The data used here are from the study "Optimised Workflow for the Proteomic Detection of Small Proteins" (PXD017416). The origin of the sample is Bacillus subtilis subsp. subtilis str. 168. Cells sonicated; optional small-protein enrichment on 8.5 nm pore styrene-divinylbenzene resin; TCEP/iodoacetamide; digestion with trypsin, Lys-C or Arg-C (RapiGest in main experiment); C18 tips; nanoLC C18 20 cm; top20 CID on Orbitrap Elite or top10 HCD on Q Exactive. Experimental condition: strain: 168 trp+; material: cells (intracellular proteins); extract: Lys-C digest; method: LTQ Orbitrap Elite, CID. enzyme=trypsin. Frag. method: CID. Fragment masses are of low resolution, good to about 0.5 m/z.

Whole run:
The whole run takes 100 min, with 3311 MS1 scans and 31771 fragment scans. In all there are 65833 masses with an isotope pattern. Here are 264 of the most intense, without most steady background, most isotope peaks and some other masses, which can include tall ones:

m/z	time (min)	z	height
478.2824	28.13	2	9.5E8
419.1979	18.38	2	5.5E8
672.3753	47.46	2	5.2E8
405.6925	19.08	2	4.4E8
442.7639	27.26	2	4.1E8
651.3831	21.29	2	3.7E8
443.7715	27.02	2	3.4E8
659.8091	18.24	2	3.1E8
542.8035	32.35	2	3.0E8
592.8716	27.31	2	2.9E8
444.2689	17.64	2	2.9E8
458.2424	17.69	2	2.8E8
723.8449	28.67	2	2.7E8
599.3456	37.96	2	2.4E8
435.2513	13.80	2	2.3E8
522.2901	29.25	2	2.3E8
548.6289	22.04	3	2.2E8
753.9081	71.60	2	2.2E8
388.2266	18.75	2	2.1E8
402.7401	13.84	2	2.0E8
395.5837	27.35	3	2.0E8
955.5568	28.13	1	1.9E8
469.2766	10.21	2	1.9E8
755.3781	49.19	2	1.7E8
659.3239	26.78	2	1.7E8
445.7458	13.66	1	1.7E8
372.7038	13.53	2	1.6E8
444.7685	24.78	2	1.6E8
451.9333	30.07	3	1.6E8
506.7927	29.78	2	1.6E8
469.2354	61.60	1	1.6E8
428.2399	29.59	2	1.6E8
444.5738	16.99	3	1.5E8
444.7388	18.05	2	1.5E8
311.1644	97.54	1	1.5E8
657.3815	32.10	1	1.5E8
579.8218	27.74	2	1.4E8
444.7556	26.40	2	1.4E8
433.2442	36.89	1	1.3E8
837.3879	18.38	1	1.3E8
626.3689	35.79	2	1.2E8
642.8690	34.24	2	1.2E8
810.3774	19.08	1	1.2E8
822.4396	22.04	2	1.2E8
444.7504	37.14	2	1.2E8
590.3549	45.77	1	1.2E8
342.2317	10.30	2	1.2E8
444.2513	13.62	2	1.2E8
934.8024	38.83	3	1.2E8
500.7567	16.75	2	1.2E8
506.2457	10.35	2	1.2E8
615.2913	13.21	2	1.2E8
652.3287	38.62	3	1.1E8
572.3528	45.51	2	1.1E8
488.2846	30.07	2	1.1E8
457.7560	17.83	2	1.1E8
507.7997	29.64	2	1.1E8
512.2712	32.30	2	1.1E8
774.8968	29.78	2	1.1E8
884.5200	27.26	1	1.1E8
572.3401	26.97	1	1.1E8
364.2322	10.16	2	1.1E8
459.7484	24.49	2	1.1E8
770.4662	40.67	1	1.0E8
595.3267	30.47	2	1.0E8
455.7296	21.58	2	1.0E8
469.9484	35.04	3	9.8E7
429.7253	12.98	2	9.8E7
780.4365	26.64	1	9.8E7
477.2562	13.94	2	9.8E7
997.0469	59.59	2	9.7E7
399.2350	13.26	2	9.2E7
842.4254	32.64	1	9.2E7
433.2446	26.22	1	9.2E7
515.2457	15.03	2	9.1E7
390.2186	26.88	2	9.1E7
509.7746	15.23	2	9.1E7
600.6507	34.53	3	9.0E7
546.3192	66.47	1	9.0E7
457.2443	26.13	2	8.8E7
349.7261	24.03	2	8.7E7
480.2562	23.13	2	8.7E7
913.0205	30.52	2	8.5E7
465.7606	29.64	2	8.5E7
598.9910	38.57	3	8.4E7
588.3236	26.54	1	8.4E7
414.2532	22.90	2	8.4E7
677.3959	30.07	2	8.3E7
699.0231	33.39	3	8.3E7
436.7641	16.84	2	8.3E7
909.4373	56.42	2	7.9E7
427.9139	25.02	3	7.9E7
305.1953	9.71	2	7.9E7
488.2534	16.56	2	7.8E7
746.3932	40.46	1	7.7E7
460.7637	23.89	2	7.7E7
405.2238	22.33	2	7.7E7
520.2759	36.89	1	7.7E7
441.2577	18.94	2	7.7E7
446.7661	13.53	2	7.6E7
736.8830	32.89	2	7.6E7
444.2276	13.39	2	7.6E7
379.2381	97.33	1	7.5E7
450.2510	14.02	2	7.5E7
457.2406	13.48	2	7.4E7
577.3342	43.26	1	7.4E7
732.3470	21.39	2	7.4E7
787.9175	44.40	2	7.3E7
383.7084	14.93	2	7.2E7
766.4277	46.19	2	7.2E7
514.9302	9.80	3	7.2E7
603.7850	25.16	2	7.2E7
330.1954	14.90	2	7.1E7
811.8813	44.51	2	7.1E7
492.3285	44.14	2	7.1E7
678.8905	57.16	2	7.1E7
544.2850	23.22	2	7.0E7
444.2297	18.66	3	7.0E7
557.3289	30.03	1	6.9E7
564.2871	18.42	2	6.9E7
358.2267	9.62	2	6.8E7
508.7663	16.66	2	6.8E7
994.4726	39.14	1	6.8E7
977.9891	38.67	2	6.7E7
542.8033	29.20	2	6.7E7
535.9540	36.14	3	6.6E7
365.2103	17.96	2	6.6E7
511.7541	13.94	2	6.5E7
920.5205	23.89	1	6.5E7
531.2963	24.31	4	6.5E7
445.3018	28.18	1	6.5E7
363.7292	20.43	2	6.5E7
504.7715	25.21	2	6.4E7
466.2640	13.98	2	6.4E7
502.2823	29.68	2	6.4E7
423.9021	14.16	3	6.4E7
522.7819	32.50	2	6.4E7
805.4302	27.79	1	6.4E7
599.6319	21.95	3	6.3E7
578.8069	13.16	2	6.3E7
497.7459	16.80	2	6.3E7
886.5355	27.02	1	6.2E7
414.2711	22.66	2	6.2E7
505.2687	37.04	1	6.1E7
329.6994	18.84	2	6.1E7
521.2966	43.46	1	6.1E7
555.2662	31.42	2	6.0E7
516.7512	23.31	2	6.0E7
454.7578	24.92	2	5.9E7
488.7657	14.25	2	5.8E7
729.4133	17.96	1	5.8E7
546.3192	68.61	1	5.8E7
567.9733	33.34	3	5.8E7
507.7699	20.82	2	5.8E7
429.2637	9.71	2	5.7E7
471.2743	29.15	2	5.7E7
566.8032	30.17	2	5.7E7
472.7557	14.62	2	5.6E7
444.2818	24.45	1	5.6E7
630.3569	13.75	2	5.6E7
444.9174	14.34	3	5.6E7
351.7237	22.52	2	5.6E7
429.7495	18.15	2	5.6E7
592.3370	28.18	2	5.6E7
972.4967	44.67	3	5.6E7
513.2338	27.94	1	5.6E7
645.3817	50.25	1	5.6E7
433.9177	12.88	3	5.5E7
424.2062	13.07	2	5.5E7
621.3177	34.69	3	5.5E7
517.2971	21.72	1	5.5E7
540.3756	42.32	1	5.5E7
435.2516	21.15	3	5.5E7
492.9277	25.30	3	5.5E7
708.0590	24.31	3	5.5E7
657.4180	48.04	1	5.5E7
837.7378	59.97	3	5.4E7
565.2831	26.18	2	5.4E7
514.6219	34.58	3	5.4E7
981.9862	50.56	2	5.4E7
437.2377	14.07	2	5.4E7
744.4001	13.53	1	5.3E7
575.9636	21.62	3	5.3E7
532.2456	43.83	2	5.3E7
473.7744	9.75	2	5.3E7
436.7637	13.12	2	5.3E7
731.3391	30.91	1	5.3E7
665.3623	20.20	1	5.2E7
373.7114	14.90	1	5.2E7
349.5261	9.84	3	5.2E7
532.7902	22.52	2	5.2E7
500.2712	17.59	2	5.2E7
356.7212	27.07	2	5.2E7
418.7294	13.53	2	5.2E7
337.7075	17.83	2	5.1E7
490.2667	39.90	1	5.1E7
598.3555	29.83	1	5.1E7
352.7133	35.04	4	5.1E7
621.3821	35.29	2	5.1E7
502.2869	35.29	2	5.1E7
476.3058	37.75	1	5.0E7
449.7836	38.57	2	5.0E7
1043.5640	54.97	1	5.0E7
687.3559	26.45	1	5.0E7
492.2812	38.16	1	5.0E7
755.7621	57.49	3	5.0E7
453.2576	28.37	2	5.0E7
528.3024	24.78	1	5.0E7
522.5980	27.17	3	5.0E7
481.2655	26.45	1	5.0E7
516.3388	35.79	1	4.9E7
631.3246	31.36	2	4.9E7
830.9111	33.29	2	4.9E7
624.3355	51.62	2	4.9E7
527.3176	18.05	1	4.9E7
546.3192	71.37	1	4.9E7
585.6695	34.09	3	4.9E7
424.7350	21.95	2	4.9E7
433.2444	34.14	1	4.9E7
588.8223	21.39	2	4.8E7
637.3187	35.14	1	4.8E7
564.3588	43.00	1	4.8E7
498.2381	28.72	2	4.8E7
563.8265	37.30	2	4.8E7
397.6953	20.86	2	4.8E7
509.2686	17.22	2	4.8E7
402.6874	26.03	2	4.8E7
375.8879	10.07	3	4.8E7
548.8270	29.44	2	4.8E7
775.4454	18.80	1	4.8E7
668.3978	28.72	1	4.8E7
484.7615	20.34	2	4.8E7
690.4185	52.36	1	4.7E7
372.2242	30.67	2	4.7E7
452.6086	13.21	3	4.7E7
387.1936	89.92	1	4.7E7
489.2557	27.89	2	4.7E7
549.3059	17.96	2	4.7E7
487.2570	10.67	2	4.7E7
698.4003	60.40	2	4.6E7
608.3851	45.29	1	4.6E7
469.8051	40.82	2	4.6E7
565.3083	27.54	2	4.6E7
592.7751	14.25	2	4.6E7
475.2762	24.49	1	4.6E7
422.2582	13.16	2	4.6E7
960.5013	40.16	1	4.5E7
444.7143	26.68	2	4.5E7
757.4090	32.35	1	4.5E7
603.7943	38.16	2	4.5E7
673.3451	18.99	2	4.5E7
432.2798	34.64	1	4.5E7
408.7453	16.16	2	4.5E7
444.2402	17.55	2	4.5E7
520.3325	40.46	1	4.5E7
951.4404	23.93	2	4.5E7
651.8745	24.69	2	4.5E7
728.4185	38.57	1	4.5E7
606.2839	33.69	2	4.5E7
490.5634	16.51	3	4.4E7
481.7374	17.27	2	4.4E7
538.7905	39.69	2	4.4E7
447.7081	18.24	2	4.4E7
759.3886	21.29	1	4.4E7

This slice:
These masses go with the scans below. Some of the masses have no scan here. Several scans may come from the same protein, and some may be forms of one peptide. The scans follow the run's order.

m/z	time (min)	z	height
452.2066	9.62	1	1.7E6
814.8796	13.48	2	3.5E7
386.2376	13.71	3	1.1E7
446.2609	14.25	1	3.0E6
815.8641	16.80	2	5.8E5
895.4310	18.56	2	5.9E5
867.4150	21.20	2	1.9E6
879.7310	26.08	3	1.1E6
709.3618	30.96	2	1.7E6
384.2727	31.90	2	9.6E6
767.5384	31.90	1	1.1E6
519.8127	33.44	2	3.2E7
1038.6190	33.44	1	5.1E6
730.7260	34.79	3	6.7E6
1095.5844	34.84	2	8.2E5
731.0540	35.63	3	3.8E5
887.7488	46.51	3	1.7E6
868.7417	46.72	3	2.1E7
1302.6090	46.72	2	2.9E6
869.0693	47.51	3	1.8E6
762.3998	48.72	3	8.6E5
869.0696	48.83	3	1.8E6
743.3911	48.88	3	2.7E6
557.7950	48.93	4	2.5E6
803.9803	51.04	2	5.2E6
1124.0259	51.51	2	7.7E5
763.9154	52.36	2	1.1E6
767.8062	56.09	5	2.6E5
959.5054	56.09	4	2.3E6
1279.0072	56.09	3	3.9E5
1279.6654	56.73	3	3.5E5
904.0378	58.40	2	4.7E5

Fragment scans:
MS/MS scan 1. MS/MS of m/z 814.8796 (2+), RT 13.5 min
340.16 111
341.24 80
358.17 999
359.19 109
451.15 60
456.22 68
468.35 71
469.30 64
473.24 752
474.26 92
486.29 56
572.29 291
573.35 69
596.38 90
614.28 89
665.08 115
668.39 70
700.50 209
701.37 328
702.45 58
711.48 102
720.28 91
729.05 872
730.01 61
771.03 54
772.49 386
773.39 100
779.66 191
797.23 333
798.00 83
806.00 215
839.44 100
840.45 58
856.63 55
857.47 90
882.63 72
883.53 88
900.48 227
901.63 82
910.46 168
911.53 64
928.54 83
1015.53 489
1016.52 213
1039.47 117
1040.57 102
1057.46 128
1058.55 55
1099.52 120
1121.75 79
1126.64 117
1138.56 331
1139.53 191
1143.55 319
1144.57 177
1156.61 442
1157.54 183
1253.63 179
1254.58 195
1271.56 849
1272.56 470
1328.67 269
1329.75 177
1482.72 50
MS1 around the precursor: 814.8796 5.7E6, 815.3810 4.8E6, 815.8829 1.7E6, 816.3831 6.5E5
Identified fragments: 473.24 = y(4), 572.29 = y(5), 701.37 = y(6), 772.49 = y(7), 900.48 = y(8), 1015.53 = y(9), 1143.55 = y(10), 1271.56 = y(11), 1328.67 = y(12), 665.08 = y(12)++, 700.50 = y(13)++, 729.05 = y(14)++, 779.66 = y(15)++, 486.29 = b(6), 614.28 = b(7), 857.47 = b(9), 928.54 = b(10), 1057.46 = b(11), 1156.61 = b(12), 1482.72 = b(15), 456.22 = y(4)-NH3, 883.53 = y(8)-NH3, 340.16 = b(5)-H2O, 468.35 = b(6)-H2O, 596.38 = b(7)-H2O, 839.44 = b(9)-H2O, 910.46 = b(10)-H2O, 1039.47 = b(11)-H2O, 1138.56 = b(12)-H2O, 358.17 = b(5) or y(3), 1253.63 = y(11)-H2O or b(13)-H2O, 1254.58 = b(13)-NH3 or y(11)-NH3, 806.00 = prec-H2O++, 474.26 = y(4) M+1, 573.35 = y(5) M+1, 702.45 = y(6) M+1, 773.39 = y(7) M+1, 901.63 = y(8) M+1, 1016.52 = y(9) M+1, 1058.55 = b(11) M+1, 1144.57 = y(10) M+1, 1157.54 = b(12) M+1, 1272.56 = y(11) M+1, 1329.75 = y(12) M+1
Peptide call: ATGAGQQDQAEVDPNK
How sure: almost certain
Protein: Dihydrolipoyllysine-residue acetyltransferase component of pyruvate dehydrogenase complex (pdhC, P21883)

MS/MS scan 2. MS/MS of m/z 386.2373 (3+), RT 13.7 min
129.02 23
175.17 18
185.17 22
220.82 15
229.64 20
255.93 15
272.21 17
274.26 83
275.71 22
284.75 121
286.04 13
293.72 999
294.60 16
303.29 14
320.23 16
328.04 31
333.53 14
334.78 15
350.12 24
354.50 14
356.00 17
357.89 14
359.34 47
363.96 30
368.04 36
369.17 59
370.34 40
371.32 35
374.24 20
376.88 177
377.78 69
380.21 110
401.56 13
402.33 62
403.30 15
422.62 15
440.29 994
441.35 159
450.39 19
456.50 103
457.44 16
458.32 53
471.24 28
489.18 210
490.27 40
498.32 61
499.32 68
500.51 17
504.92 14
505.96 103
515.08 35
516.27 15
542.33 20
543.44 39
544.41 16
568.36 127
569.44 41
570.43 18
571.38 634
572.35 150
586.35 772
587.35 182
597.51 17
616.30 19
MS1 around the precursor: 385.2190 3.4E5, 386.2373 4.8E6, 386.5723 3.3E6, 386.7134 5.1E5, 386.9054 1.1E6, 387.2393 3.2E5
Identified fragments: 402.33 = y(3), 489.18 = y(4), 586.35 = y(5), 293.72 = y(5)++, 359.34 = y(6)++, 440.29 = b(4), 571.38 = b(5), 505.96 = b(9)++, 471.24 = y(4)-H2O, 568.36 = y(5)-H2O, 284.75 = y(5)-H2O++, 380.21 = prec-H2O+++, 403.30 = y(3) M+1, 441.35 = b(4) M+1, 490.27 = y(4) M+1, 569.44 = y(5)-H2O M+1, 572.35 = b(5) M+1, 587.35 = y(5) M+1
Peptide call: RVIAMPSVRK
How sure: almost certain
Protein: Dihydrolipoyllysine-residue acetyltransferase component of pyruvate dehydrogenase complex (pdhC, P21883)

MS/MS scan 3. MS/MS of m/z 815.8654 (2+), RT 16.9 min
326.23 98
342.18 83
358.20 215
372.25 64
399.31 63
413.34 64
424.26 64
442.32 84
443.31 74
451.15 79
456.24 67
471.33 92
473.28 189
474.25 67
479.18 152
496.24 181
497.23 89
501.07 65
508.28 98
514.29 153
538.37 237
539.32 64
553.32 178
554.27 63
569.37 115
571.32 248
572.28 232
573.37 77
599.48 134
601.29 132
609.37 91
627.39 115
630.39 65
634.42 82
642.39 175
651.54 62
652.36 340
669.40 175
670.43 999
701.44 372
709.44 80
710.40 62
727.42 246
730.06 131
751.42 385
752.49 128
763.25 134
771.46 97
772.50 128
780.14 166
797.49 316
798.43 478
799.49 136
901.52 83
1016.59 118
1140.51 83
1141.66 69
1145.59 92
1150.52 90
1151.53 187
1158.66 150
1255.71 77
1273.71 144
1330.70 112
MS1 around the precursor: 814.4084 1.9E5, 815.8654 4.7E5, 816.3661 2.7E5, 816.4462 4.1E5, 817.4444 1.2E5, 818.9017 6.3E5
Against scan 1, this peptide measures about 1.97 Da heavier. The peaks in common include scan 1's y(4), y(6) and y(7).
Identified fragments: 473.28 = y(4), 701.44 = y(6), 772.50 = y(7), 901.52 = y(8), 451.15 = y(8)++, 1016.59 = y(9), 1145.59 = y(10), 1330.70 = y(12), 1158.66 = b(12), 456.24 = y(4)-NH3, 1140.51 = b(12)-H2O, 358.20 = b(5) or y(3), 1273.71 = y(11) or b(13), 474.25 = y(4) M+1
Peptide call: ATGAGQQ[Deamidated]DQ[Deamidated]AEVDPNK
How sure: highly likely
Alternative assignments: ATGAGQ[Deamidated]QDQ[Deamidated]AEVDPNK (less likely)
Same sequence; the site is what is uncertain.
Protein: Dihydrolipoyllysine-residue acetyltransferase component of pyruvate dehydrogenase complex (pdhC, P21883)

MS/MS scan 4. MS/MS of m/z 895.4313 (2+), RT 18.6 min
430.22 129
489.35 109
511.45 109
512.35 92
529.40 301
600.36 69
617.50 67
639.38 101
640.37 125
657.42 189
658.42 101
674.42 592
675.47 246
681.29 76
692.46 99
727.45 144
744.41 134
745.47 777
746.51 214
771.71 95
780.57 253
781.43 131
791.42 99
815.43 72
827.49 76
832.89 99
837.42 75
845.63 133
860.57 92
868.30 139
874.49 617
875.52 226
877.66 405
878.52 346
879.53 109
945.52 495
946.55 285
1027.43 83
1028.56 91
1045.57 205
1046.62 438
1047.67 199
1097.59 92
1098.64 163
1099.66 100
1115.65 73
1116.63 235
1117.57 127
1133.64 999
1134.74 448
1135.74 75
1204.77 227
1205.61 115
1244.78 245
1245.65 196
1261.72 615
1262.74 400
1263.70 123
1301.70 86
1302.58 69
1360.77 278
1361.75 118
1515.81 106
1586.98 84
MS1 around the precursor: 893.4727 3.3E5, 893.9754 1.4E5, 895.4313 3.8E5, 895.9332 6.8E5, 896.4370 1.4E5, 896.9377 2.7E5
Identified fragments: none made
Peptide call: not identified

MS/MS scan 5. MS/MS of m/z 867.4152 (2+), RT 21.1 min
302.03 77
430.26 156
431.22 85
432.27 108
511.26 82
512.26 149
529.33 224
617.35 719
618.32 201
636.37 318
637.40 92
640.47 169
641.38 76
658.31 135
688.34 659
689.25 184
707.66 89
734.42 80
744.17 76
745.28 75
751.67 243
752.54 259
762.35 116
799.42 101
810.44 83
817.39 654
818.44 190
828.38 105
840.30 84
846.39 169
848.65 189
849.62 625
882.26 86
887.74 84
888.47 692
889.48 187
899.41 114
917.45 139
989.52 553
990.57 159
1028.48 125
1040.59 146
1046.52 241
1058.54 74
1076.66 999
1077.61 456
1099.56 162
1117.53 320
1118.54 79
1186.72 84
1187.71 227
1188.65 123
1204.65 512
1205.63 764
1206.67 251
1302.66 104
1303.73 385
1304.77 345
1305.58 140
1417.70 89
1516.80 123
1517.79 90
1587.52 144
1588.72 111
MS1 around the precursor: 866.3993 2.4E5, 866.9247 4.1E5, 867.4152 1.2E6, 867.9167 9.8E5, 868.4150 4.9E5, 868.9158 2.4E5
Identified fragments: 432.27 = y(4), 617.35 = y(6), 688.34 = y(7), 817.39 = y(8), 888.47 = y(9), 989.52 = y(10), 1076.66 = y(11), 1205.63 = y(12), 752.54 = y(15)++, 302.03 = b(3), 430.26 = b(4), 529.33 = b(5), 658.31 = b(6), 846.39 = b(8), 917.45 = b(9), 1046.52 = b(10), 1117.53 = b(11), 1302.66 = b(13), 1417.70 = b(14), 1516.80 = b(15), 799.42 = y(8)-H2O, 1058.54 = y(11)-H2O, 511.26 = b(5)-H2O, 512.26 = b(5)-NH3, 640.47 = b(6)-H2O, 828.38 = b(8)-H2O, 899.41 = b(9)-H2O, 1028.48 = b(10)-H2O, 1099.56 = b(11)-H2O, 618.32 = y(6) M+1, 689.25 = y(7) M+1, 818.44 = y(8) M+1, 889.48 = y(9) M+1, 990.57 = y(10) M+1, 1077.61 = y(11) M+1, 1118.54 = b(11) M+1, 1206.67 = y(12) M+1, 1517.79 = b(15) M+1
Peptide call: TEAQVQ[Deamidated]STAEAGQDVAK
How sure: highly likely
Alternative assignments: TEAQ[Deamidated]VQSTAEAGQDVAK (less likely)
Same sequence; the site is what is uncertain.
Protein: Dihydrolipoyllysine-residue acetyltransferase component of pyruvate dehydrogenase complex (pdhC, P21883)

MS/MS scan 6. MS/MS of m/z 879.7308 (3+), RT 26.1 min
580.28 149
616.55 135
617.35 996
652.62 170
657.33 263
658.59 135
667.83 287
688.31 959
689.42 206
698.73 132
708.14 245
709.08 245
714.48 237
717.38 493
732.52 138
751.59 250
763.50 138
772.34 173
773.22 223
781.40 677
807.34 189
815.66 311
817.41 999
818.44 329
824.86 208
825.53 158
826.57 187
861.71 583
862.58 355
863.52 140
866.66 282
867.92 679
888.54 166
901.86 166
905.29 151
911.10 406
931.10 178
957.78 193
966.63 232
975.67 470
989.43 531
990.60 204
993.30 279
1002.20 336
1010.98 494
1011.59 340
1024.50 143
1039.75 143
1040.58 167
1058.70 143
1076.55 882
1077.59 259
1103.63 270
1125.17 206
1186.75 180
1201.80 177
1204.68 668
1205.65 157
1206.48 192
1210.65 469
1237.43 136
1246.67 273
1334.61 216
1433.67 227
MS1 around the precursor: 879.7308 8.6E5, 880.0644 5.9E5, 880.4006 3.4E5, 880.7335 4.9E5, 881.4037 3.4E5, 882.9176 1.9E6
Compared with scan 5, the neutral mass is about 903.35 Da heavier. The peaks in common include that scan's y(6), y(7), y(8), y(9), y(10) and y(11).
Identified fragments: 617.35 = y(6), 688.31 = y(7), 817.41 = y(8), 888.54 = y(9), 989.43 = y(10), 1076.55 = y(11), 1204.68 = y(12), 652.62 = y(13)++, 931.10 = y(18)++, 1024.50 = y(20)++, 1125.17 = y(22)++, 905.29 = b(9), 1206.48 = b(12), 1334.61 = b(13), 667.83 = b(13)++, 1433.67 = b(14), 717.38 = b(14)++, 781.40 = b(15)++, 824.86 = b(16)++, 911.10 = b(18)++, 975.67 = b(19)++, 1010.98 = b(20)++, 1039.75 = b(21)++, 1103.63 = b(22)++, 1210.65 = b(24)++, 772.34 = b(15)-H2O++, 901.86 = b(18)-H2O++, 966.63 = y(19)++ or b(19)-H2O++, 689.42 = y(7) M+1, 818.44 = y(8) M+1, 990.60 = y(10) M+1, 1077.59 = y(11) M+1, 1205.65 = y(12) M+1
Peptide call: GSDESDDAKTEAQVQSTAEAGQDVAK
How sure: almost certain
Protein: Dihydrolipoyllysine-residue acetyltransferase component of pyruvate dehydrogenase complex (pdhC, P21883)

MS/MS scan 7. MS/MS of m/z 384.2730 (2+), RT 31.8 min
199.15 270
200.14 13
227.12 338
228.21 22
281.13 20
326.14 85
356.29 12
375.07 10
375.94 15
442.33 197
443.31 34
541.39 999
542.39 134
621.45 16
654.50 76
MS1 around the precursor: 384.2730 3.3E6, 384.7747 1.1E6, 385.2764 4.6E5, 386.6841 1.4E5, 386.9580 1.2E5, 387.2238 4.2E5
Identified fragments: 442.33 = y(4), 541.39 = y(5), 654.50 = y(6), 227.12 = b(2), 326.14 = b(3), 621.45 = b(6), 199.15 = a(2), 443.31 = y(4) M+1, 542.39 = y(5) M+1
Peptide call: LLVPVVK
How sure: almost certain
Protein: Dihydrolipoyllysine-residue acetyltransferase component of pyruvate dehydrogenase complex (pdhC, P21883)

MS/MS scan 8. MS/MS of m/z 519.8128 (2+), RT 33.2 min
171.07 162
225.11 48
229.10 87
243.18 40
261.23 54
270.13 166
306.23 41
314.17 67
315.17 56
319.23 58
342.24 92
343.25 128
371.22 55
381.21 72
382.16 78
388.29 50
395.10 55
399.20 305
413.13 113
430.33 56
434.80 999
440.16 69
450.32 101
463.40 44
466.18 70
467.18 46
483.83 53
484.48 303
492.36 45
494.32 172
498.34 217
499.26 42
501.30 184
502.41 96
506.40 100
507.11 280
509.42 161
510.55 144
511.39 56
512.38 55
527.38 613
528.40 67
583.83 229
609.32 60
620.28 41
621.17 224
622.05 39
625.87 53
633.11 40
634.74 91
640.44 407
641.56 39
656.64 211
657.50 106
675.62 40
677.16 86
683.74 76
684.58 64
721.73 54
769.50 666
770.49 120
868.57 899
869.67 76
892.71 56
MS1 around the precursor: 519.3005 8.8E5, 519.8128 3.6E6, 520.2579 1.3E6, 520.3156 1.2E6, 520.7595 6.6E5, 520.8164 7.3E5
Identified fragments: 343.25 = y(3), 430.33 = y(4), 527.38 = y(5), 640.44 = y(6), 769.50 = y(7), 868.57 = y(8), 434.80 = y(8)++, 484.48 = y(9)++, 171.07 = b(2), 270.13 = b(3), 399.20 = b(4), 512.38 = b(5), 609.32 = b(6), 229.10 = y(2)-NH3, 509.42 = y(5)-H2O, 381.21 = b(4)-H2O, 494.32 = b(5)-H2O, 371.22 = a(4), 528.40 = y(5) M+1, 641.56 = y(6) M+1, 770.49 = y(7) M+1, 869.67 = y(8) M+1
Peptide call: AVVEIPSPVK
How sure: almost certain
Protein: Dihydrolipoyllysine-residue acetyltransferase component of pyruvate dehydrogenase complex (pdhC, P21883)

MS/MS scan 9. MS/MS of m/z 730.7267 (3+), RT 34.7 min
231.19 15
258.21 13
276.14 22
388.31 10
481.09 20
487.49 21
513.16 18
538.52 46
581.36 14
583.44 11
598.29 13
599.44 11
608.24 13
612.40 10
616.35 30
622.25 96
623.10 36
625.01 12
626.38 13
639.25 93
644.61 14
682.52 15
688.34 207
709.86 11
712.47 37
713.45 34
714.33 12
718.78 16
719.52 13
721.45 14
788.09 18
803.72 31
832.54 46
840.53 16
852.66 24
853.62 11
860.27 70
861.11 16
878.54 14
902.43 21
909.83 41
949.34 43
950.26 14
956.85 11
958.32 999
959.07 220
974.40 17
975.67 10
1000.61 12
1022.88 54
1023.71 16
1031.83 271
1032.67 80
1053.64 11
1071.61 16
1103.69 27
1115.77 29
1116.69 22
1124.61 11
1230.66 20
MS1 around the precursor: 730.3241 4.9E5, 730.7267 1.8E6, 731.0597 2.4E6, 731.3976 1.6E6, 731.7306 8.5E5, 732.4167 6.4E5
Identified fragments: 487.49 = y(4), 616.35 = y(5), 832.54 = y(7), 538.52 = y(9)++, 803.72 = y(14)++, 860.27 = y(15)++, 909.83 = y(16)++, 958.32 = y(17)++, 639.25 = y(17)+++, 1031.83 = y(18)++, 688.34 = y(18)+++, 276.14 = b(2), 1115.77 = b(10), 852.66 = b(15)++, 902.43 = b(16)++, 1116.69 = b(10) M+1
Peptide call: KFPVLNTSIDDKTDEVIQK
How sure: almost certain
Protein: Dihydrolipoyllysine-residue acetyltransferase component of pyruvate dehydrogenase complex (pdhC, P21883)

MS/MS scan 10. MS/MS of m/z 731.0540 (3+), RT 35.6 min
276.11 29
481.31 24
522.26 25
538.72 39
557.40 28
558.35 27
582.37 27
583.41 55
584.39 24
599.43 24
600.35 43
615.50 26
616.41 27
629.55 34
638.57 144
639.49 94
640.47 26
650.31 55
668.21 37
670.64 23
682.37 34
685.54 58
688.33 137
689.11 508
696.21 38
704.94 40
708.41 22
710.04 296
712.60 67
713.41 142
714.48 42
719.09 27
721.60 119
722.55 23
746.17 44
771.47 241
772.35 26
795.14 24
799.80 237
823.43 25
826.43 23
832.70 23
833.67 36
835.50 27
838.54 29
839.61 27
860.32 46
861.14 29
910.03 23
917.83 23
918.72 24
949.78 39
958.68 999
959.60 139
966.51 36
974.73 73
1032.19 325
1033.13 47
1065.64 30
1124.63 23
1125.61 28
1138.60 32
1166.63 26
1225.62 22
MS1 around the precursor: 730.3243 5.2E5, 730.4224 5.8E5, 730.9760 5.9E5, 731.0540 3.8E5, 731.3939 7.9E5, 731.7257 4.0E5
Identified fragments: 910.03 = y(16)++, 1032.19 = y(18)++, 599.43 = y(5)-H2O, 600.35 = y(5)-NH3, 721.60 = b(13)-H2O++, 688.33 = y(18)+++ or y(12)-NH3++, 958.68 = y(17)++ or b(17)++
Peptide call: KFPVLNTSIDDKTDEVIQ[Deamidated]K
How sure: more likely than not
Alternative assignments: KFPVLN[Deamidated]TSIDDKTDEVIQK (less likely)
Same sequence; the site is what is uncertain.
Protein: Dihydrolipoyllysine-residue acetyltransferase component of pyruvate dehydrogenase complex (pdhC, P21883)

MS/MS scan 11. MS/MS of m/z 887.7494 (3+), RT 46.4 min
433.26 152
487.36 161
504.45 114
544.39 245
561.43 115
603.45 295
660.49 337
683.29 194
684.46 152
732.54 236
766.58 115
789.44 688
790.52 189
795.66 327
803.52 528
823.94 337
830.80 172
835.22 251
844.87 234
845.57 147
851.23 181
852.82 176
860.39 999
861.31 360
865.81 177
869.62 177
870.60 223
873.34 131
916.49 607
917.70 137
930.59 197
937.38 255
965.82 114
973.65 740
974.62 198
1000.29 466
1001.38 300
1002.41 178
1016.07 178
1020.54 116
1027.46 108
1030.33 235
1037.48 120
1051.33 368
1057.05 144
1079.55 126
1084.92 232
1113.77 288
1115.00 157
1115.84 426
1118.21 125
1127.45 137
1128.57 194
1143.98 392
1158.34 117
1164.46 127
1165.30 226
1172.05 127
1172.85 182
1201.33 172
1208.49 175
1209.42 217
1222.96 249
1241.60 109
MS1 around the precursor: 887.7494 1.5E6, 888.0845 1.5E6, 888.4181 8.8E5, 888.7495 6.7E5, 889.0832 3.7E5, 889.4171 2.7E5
Identified fragments: none made
Peptide call: no reliable match

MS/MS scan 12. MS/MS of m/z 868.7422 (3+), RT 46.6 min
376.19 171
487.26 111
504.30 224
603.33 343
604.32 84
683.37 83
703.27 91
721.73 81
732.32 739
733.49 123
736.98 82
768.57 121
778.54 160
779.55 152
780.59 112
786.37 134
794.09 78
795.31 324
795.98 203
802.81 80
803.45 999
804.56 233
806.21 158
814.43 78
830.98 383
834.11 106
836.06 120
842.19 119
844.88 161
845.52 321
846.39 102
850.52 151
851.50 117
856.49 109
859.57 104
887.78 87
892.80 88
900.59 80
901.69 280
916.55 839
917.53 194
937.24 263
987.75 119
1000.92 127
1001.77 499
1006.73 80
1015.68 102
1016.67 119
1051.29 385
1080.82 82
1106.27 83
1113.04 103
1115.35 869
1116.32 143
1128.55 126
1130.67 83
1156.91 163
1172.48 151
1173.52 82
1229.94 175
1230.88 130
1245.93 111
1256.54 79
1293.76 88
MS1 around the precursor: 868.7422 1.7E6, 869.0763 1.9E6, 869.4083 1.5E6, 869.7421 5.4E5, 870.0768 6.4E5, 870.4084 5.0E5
Identified fragments: 376.19 = y(3), 504.30 = y(4), 603.33 = y(5), 732.32 = y(6), 803.45 = y(7), 916.55 = y(8), 1015.68 = y(9), 1130.67 = y(10), 859.57 = y(15)++, 844.88 = b(14)++, 901.69 = b(15)++, 937.24 = b(16)++, 1001.77 = b(17)++, 1051.29 = b(18)++, 1115.35 = b(19)++, 487.26 = y(4)-NH3, 836.06 = b(14)-H2O++, 1106.27 = b(19)-H2O++, 795.31 = b(13)++ or y(14)++, 604.32 = y(5) M+1, 733.49 = y(6) M+1, 804.56 = y(7) M+1, 917.53 = y(8) M+1
Peptide call: WFVKPNDEVDEDDVLAEVQNDK
How sure: almost certain
Protein: Dihydrolipoyllysine-residue acetyltransferase component of pyruvate dehydrogenase complex (pdhC, P21883)

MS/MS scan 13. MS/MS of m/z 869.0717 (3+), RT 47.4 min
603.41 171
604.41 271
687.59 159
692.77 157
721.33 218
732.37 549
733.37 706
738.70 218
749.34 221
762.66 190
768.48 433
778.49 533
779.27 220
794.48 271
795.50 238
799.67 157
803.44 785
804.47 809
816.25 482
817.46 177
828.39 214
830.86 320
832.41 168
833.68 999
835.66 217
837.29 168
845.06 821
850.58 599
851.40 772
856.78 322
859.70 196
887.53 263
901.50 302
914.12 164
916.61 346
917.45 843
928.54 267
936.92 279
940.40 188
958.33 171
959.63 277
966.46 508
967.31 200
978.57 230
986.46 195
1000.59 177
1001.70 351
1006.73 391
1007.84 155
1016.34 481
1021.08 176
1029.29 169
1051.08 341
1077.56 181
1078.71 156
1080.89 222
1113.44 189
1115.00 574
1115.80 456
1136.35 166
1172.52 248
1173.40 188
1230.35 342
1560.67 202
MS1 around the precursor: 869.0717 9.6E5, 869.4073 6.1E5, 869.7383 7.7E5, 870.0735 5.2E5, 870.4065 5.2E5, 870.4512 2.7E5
Compared with scan 12, the neutral mass is about 0.99 Da heavier. Shared peaks include that scan's b(14)++, b(15)++, b(16)++, b(17)++, b(18)++ and b(19)++.
Identified fragments: 604.41 = y(5), 733.37 = y(6), 804.47 = y(7), 917.45 = y(8), 887.53 = b(7), 845.06 = b(14)++, 901.50 = b(15)++, 936.92 = b(16)++, 1001.70 = b(17)++, 1051.08 = b(18)++, 1115.00 = b(19)++, 1172.52 = b(20)++, 1113.44 = y(10)-H2O, 1016.34 = y(9) or b(8), 1230.35 = b(21)++ or b(10)
Peptide call: WFVKPNDEVDEDDVLAEVQN[Deamidated]DK
How sure: more likely than not
Alternative assignments: WFVKPNDEVDEDDVLAEVQ[Deamidated]NDK (less likely); WFVKPNDEVDEDDVLAEVQNDK via the M+1 peak (less likely)
Protein: Dihydrolipoyllysine-residue acetyltransferase component of pyruvate dehydrogenase complex (pdhC, P21883)

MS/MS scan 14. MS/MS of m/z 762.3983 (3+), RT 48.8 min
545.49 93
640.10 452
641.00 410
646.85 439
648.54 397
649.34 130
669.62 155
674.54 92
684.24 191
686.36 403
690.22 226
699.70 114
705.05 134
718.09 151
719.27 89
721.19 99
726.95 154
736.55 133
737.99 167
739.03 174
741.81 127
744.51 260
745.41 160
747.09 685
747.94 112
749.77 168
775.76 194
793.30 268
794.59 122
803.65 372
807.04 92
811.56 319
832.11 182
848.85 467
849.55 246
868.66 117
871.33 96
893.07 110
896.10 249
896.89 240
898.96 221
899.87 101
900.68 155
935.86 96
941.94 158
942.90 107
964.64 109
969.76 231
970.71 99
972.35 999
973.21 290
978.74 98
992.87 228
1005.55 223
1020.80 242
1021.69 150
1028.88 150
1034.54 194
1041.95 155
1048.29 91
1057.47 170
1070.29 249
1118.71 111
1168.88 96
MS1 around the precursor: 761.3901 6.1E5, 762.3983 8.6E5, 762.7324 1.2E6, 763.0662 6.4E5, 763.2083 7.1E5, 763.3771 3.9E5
Identified fragments: 545.49 = y(5), 674.54 = y(6), 811.56 = y(7), 726.95 = y(13)++, 832.11 = y(15)++, 896.10 = y(16)++, 969.76 = y(17)++, 646.85 = y(17)+++, 736.55 = b(6), 1005.55 = b(8), 1118.71 = b(9), 737.99 = b(13)++, 1020.80 = b(18)++, 1070.29 = b(19)++
Peptide call: AFEFKLPD[Carbamidomethyl]IGEGIHEGEIVK
How sure: about even
Alternative assignments: AFEFK[Carbamidomethyl]LPDIGEGIHEGEIVK (less likely); AFEFKLPDIGE[Carbamidomethyl]GIHEGEIVK (less likely)
Same sequence; the site is what is uncertain.
Protein: Dihydrolipoyllysine-residue acetyltransferase component of pyruvate dehydrogenase complex (pdhC, P21883), if the peptide is right

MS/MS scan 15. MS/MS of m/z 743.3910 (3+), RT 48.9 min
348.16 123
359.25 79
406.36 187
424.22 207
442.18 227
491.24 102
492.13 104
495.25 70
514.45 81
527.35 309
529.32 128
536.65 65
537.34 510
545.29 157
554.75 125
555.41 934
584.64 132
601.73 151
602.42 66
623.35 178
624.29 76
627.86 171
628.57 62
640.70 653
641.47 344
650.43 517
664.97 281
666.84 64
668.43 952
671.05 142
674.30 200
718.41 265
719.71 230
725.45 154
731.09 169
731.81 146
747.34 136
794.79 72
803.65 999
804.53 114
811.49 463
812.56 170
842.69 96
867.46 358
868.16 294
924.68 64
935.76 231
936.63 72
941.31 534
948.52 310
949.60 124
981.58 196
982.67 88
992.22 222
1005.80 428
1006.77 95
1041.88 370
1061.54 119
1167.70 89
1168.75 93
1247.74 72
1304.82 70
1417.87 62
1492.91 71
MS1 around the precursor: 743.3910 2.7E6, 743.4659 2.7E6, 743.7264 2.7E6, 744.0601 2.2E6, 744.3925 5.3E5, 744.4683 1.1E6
Identified fragments: 359.25 = y(3), 545.29 = y(5), 674.30 = y(6), 811.49 = y(7), 406.36 = y(7)++, 924.68 = y(8), 981.58 = y(9), 491.24 = y(9)++, 1167.70 = y(11), 584.64 = y(11)++, 640.70 = y(12)++, 1492.91 = y(14), 747.34 = y(14)++, 803.65 = y(15)++, 867.46 = y(16)++, 941.31 = y(17)++, 627.86 = y(17)+++, 1005.80 = y(18)++, 671.05 = y(18)+++, 348.16 = b(3), 495.25 = b(4), 623.35 = b(5), 948.52 = b(8), 1061.54 = b(9), 1247.74 = b(11), 1304.82 = b(12), 1417.87 = b(13), 842.69 = b(15)++, 935.76 = b(17)++, 992.22 = b(18)++, 1041.88 = b(19)++, 718.41 = b(6)-H2O, 812.56 = y(7) M+1, 949.60 = b(8) M+1, 982.67 = y(9) M+1
Peptide call: AFEFKLPDIGEGIHEGEIVK
How sure: almost certain
Protein: Dihydrolipoyllysine-residue acetyltransferase component of pyruvate dehydrogenase complex (pdhC, P21883)

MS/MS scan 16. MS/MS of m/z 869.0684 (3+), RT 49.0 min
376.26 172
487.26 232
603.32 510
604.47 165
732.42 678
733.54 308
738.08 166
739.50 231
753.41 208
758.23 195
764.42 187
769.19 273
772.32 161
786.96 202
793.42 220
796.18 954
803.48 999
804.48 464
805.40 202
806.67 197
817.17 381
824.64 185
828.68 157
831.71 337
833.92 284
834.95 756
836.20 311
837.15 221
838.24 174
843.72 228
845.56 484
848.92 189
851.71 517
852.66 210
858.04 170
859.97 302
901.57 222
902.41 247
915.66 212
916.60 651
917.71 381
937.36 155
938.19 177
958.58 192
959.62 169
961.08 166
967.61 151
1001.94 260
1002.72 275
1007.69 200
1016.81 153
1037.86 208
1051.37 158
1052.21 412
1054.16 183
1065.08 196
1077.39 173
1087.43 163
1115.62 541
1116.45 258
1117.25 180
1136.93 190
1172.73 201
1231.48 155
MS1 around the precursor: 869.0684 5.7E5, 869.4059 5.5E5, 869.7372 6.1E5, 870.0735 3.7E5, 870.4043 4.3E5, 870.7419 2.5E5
Against scan 12, the neutral mass is about 0.98 Da heavier. The peaks in common include that scan's b(17)++, b(19)++, y(3), y(5), y(6), y(7) and y(8).
Identified fragments: 376.26 = y(3), 603.32 = y(5), 732.42 = y(6), 803.48 = y(7), 916.60 = y(8), 1136.93 = y(20)++, 796.18 = b(13)++, 845.56 = b(14)++, 1001.94 = b(17)++, 1115.62 = b(19)++, 1172.73 = b(20)++, 487.26 = y(4)-NH3, 604.47 = y(5) M+1, 733.54 = y(6) M+1, 804.48 = y(7) M+1, 917.71 = y(8) M+1
Peptide call: WFVKPN[Deamidated]DEVDEDDVLAEVQNDK
How sure: more likely than not
Protein: Dihydrolipoyllysine-residue acetyltransferase component of pyruvate dehydrogenase complex (pdhC, P21883), if the peptide is right

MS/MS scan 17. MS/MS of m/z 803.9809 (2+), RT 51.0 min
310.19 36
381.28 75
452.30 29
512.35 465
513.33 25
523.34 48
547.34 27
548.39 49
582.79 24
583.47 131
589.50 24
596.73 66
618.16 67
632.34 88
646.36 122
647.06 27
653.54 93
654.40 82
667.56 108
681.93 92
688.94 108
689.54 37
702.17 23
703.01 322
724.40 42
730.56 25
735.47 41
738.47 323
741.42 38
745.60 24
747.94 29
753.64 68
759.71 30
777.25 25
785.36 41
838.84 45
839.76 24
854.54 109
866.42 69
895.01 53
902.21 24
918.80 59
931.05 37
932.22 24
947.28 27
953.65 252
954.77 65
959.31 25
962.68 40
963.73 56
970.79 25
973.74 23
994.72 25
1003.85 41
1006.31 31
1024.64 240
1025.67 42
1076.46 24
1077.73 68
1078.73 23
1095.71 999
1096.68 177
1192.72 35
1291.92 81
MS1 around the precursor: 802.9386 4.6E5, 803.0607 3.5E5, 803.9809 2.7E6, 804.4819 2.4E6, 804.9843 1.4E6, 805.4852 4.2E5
Identified fragments: 512.35 = y(5), 583.47 = y(6), 753.64 = y(8), 741.42 = b(7), 854.54 = b(8), 953.65 = b(9), 1024.64 = b(10), 1095.71 = b(11), 1192.72 = b(12), 1291.92 = b(13), 646.36 = b(13)++, 738.47 = b(15)++, 653.54 = y(13)-H2O++, 724.40 = b(7)-NH3, 1077.73 = b(11)-H2O, 703.01 = b(14)++ or y(14)-H2O++, 513.33 = y(5) M+1, 954.77 = b(9) M+1, 1025.67 = b(10) M+1, 1096.68 = b(11) M+1
Peptide call: AIVRDGEIVAAPVLAL
How sure: almost certain
Protein: Dihydrolipoyllysine-residue acetyltransferase component of pyruvate dehydrogenase complex (pdhC, P21883)

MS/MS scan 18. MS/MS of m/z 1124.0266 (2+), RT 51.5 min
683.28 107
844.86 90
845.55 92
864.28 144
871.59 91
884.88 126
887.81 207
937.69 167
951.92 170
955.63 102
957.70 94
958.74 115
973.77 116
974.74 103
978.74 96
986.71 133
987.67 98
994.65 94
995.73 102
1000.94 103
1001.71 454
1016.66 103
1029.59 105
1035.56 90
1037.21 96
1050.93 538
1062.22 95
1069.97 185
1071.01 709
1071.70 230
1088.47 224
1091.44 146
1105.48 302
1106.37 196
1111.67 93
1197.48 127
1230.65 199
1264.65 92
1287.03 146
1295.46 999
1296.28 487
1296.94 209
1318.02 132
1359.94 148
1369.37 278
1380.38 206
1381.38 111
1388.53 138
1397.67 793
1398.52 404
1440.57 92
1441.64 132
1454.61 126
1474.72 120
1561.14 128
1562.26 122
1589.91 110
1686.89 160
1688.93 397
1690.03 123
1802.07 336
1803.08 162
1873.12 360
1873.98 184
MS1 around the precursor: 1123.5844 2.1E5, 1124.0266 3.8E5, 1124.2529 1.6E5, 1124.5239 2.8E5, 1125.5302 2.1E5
Identified fragments: 1686.89 = y(15), 957.70 = y(17)++, 887.81 = b(7), 1016.66 = b(8), 1230.65 = b(10), 1359.94 = b(11), 1474.72 = b(12), 1688.93 = b(14), 1802.07 = b(15), 1873.12 = b(16), 1001.71 = b(17)++, 871.59 = y(8)-NH3, 1589.91 = y(14) or b(13), 1690.03 = b(14) M+1, 1803.08 = b(15) M+1, 1873.98 = b(16) M+1
Peptide call: WFVKPNDEVDEDDVLAEVQ
How sure: almost certain
Protein: Dihydrolipoyllysine-residue acetyltransferase component of pyruvate dehydrogenase complex (pdhC, P21883)

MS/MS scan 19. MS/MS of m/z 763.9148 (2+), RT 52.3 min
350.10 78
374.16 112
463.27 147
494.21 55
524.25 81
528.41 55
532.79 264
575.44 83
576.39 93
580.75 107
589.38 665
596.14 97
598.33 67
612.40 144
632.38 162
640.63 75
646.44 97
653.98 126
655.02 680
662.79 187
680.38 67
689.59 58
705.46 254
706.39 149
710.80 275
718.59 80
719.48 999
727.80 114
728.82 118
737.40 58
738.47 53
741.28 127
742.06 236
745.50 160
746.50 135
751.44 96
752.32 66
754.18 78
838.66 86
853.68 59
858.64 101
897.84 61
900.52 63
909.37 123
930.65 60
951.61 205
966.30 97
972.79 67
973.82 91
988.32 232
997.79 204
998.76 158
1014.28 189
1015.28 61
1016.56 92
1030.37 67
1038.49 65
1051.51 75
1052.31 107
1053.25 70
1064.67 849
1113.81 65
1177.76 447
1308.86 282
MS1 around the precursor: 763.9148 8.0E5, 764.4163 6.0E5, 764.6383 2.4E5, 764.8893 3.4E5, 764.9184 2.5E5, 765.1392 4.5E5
Identified fragments: 350.10 = y(3), 463.27 = y(4), 576.39 = y(5), 689.59 = y(6), 612.40 = b(5), 951.61 = b(8), 1064.67 = b(9), 1177.76 = b(10), 589.38 = b(10)++, 1308.86 = b(11), 655.02 = b(11)++, 719.48 = b(12)++
Peptide call: RLLNDPQ[Deamidated]LILMEA
How sure: highly likely
Alternative assignments: RLLN[Deamidated]DPQLILMEA (less likely)
Same sequence; the site is what is uncertain.
Protein: Dihydrolipoyllysine-residue acetyltransferase component of pyruvate dehydrogenase complex (pdhC, P21883)

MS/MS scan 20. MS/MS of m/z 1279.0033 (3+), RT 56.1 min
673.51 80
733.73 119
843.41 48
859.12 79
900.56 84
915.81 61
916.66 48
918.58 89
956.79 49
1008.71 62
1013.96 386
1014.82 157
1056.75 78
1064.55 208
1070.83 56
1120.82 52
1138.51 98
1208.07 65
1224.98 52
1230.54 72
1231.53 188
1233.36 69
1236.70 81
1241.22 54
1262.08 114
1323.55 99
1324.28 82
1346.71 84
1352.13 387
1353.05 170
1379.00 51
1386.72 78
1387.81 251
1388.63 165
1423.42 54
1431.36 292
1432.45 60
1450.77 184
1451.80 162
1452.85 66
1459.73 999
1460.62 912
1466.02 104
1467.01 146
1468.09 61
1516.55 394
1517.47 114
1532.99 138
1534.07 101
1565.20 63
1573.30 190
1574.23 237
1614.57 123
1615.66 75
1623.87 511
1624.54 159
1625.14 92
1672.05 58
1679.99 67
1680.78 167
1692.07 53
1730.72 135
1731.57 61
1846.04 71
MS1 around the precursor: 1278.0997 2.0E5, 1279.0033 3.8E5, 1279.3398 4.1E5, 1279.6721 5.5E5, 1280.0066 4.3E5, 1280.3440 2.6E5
Identified fragments: 673.51 = y(6), 843.41 = y(8), 1466.02 = y(14), 733.73 = y(14)++, 859.12 = y(16)++, 915.81 = y(17)++, 1013.96 = y(19)++, 1064.55 = y(20)++, 1323.55 = y(24)++, 1352.13 = y(25)++, 1459.73 = y(28)++, 1623.87 = y(31)++, 1730.72 = y(33)++, 1236.70 = y(35)+++, 918.58 = b(9), 1614.57 = y(31)-H2O++, 900.56 = b(9)-H2O, 1680.78 = a(17)
Peptide call: GASC[Carbamidomethyl]TITNIGSAGGQWFTPVINHPEVAILGIGRIAEK
How sure: highly likely
Protein: Dihydrolipoyllysine-residue acetyltransferase component of pyruvate dehydrogenase complex (pdhC, P21883)

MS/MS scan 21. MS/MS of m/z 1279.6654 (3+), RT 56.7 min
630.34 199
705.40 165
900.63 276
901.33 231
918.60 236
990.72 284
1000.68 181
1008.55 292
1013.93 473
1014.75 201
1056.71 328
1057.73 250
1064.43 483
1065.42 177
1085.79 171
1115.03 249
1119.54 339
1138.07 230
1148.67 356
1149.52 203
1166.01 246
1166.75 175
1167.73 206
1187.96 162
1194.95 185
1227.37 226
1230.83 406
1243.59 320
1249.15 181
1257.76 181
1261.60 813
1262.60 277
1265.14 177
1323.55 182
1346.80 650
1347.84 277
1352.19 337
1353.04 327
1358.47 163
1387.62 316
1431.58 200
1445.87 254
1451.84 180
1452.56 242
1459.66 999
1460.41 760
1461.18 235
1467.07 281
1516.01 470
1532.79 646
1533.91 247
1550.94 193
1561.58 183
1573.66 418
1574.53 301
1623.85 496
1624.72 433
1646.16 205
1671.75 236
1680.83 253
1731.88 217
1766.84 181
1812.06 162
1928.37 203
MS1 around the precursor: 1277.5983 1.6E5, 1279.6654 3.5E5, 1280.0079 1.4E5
Identified fragments: 1013.93 = y(19)++, 1064.43 = y(20)++, 1138.07 = y(21)++, 1323.55 = y(24)++, 1352.19 = y(25)++, 1387.62 = y(26)++, 1459.66 = y(28)++, 1573.66 = y(30)++, 1623.85 = y(31)++, 918.60 = b(9), 1561.58 = b(16), 1187.96 = b(35)+++, 901.33 = b(9)-NH3, 1431.58 = y(27)++ or b(28)-H2O++
Peptide call: GASC[Carbamidomethyl]TITNIGSAGGQWFTPVIN[Deamidated]HPEVAILGIGRIAEK via the M+1 peak
How sure: more likely than not
Alternative assignments: GASC[Carbamidomethyl]TITNIGSAGGQ[Deamidated]WFTPVINHPEVAILGIGRIAEK via the M+1 peak (less likely)
Protein: Dihydrolipoyllysine-residue acetyltransferase component of pyruvate dehydrogenase complex (pdhC, P21883)

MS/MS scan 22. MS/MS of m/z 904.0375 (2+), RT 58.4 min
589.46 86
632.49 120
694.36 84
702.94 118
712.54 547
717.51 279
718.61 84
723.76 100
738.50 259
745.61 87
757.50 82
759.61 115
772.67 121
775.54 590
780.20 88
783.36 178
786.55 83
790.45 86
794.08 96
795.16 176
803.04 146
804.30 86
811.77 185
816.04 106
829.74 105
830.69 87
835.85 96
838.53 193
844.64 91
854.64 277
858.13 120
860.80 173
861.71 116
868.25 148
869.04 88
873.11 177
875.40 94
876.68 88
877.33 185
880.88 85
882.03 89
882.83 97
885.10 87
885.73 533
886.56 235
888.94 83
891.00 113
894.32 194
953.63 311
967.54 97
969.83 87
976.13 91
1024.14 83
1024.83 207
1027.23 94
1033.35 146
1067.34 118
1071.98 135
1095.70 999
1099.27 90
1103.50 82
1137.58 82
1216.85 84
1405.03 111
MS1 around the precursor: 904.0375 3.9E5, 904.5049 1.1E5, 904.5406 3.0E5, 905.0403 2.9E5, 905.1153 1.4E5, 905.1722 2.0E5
Identified fragments: 712.54 = y(7), 1095.70 = b(11), 854.64 = y(9) or b(8), 953.63 = y(10) or b(9)
Peptide call: AIVRDGEIVAAPVLALSL
How sure: almost certain
Protein: Dihydrolipoyllysine-residue acetyltransferase component of pyruvate dehydrogenase complex (pdhC, P21883)

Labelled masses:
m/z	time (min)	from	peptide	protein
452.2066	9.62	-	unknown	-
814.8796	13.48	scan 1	ATGAGQQDQAEVDPNK	pdhC
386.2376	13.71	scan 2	RVIAMPSVRK	pdhC
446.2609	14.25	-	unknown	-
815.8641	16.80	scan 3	ATGAGQQ[Deamidated]DQ[Deamidated]AEVDPNK (site uncertain)	pdhC
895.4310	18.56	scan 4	unknown	-
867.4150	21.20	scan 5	TEAQVQ[Deamidated]STAEAGQDVAK (site uncertain)	pdhC
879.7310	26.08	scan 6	GSDESDDAKTEAQVQSTAEAGQDVAK	pdhC
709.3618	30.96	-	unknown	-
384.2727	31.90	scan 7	LLVPVVK	pdhC
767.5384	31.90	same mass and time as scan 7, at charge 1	LLVPVVK	pdhC
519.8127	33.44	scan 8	AVVEIPSPVK	pdhC
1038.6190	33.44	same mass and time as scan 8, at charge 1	AVVEIPSPVK	pdhC
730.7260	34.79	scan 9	KFPVLNTSIDDKTDEVIQK	pdhC
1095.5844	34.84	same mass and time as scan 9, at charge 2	KFPVLNTSIDDKTDEVIQK	pdhC
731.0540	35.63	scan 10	KFPVLNTSIDDKTDEVIQ[Deamidated]K (site uncertain)	pdhC
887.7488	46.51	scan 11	unknown	-
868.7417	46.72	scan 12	WFVKPNDEVDEDDVLAEVQNDK	pdhC
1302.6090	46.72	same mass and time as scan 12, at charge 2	WFVKPNDEVDEDDVLAEVQNDK	pdhC
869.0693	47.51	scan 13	WFVKPNDEVDEDDVLAEVQN[Deamidated]DK (modification uncertain)	pdhC
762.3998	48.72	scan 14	AFEFKLPD[Carbamidomethyl]IGEGIHEGEIVK (uncertain)	pdhC, if the peptide is right
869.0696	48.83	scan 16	WFVKPN[Deamidated]DEVDEDDVLAEVQNDK (uncertain)	pdhC, if the peptide is right
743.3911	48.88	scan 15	AFEFKLPDIGEGIHEGEIVK	pdhC
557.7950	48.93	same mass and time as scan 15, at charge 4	AFEFKLPDIGEGIHEGEIVK	pdhC
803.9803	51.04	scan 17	AIVRDGEIVAAPVLAL	pdhC
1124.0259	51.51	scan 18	WFVKPNDEVDEDDVLAEVQ	pdhC
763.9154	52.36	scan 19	RLLNDPQ[Deamidated]LILMEA (site uncertain)	pdhC
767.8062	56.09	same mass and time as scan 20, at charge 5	GASC[Carbamidomethyl]TITNIGSAGGQWFTPVINHPEVAILGIGRIAEK	pdhC
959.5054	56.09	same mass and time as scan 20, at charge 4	GASC[Carbamidomethyl]TITNIGSAGGQWFTPVINHPEVAILGIGRIAEK	pdhC
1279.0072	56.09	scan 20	GASC[Carbamidomethyl]TITNIGSAGGQWFTPVINHPEVAILGIGRIAEK	pdhC
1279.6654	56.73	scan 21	GASC[Carbamidomethyl]TITNIGSAGGQWFTPVIN[Deamidated]HPEVAILGIGRIAEK via the M+1 peak (uncertain)	pdhC
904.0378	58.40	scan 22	AIVRDGEIVAAPVLALSL	pdhC

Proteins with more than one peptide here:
- Scans 1, 2, 3, 5, 6, 7, 8, 9, 10, 12, 13, 15, 17, 18, 19, 20, 21 and 22: 14 peptides of Dihydrolipoyllysine-residue acetyltransferase component of pyruvate dehydrogenase complex (pdhC, P21883). These scans cover residues 2-53, 88-113, 123-148, 283-301, 316-322, 355-409 and 430-442 of its 442 residues. Scans 14 and 16 may belong here too.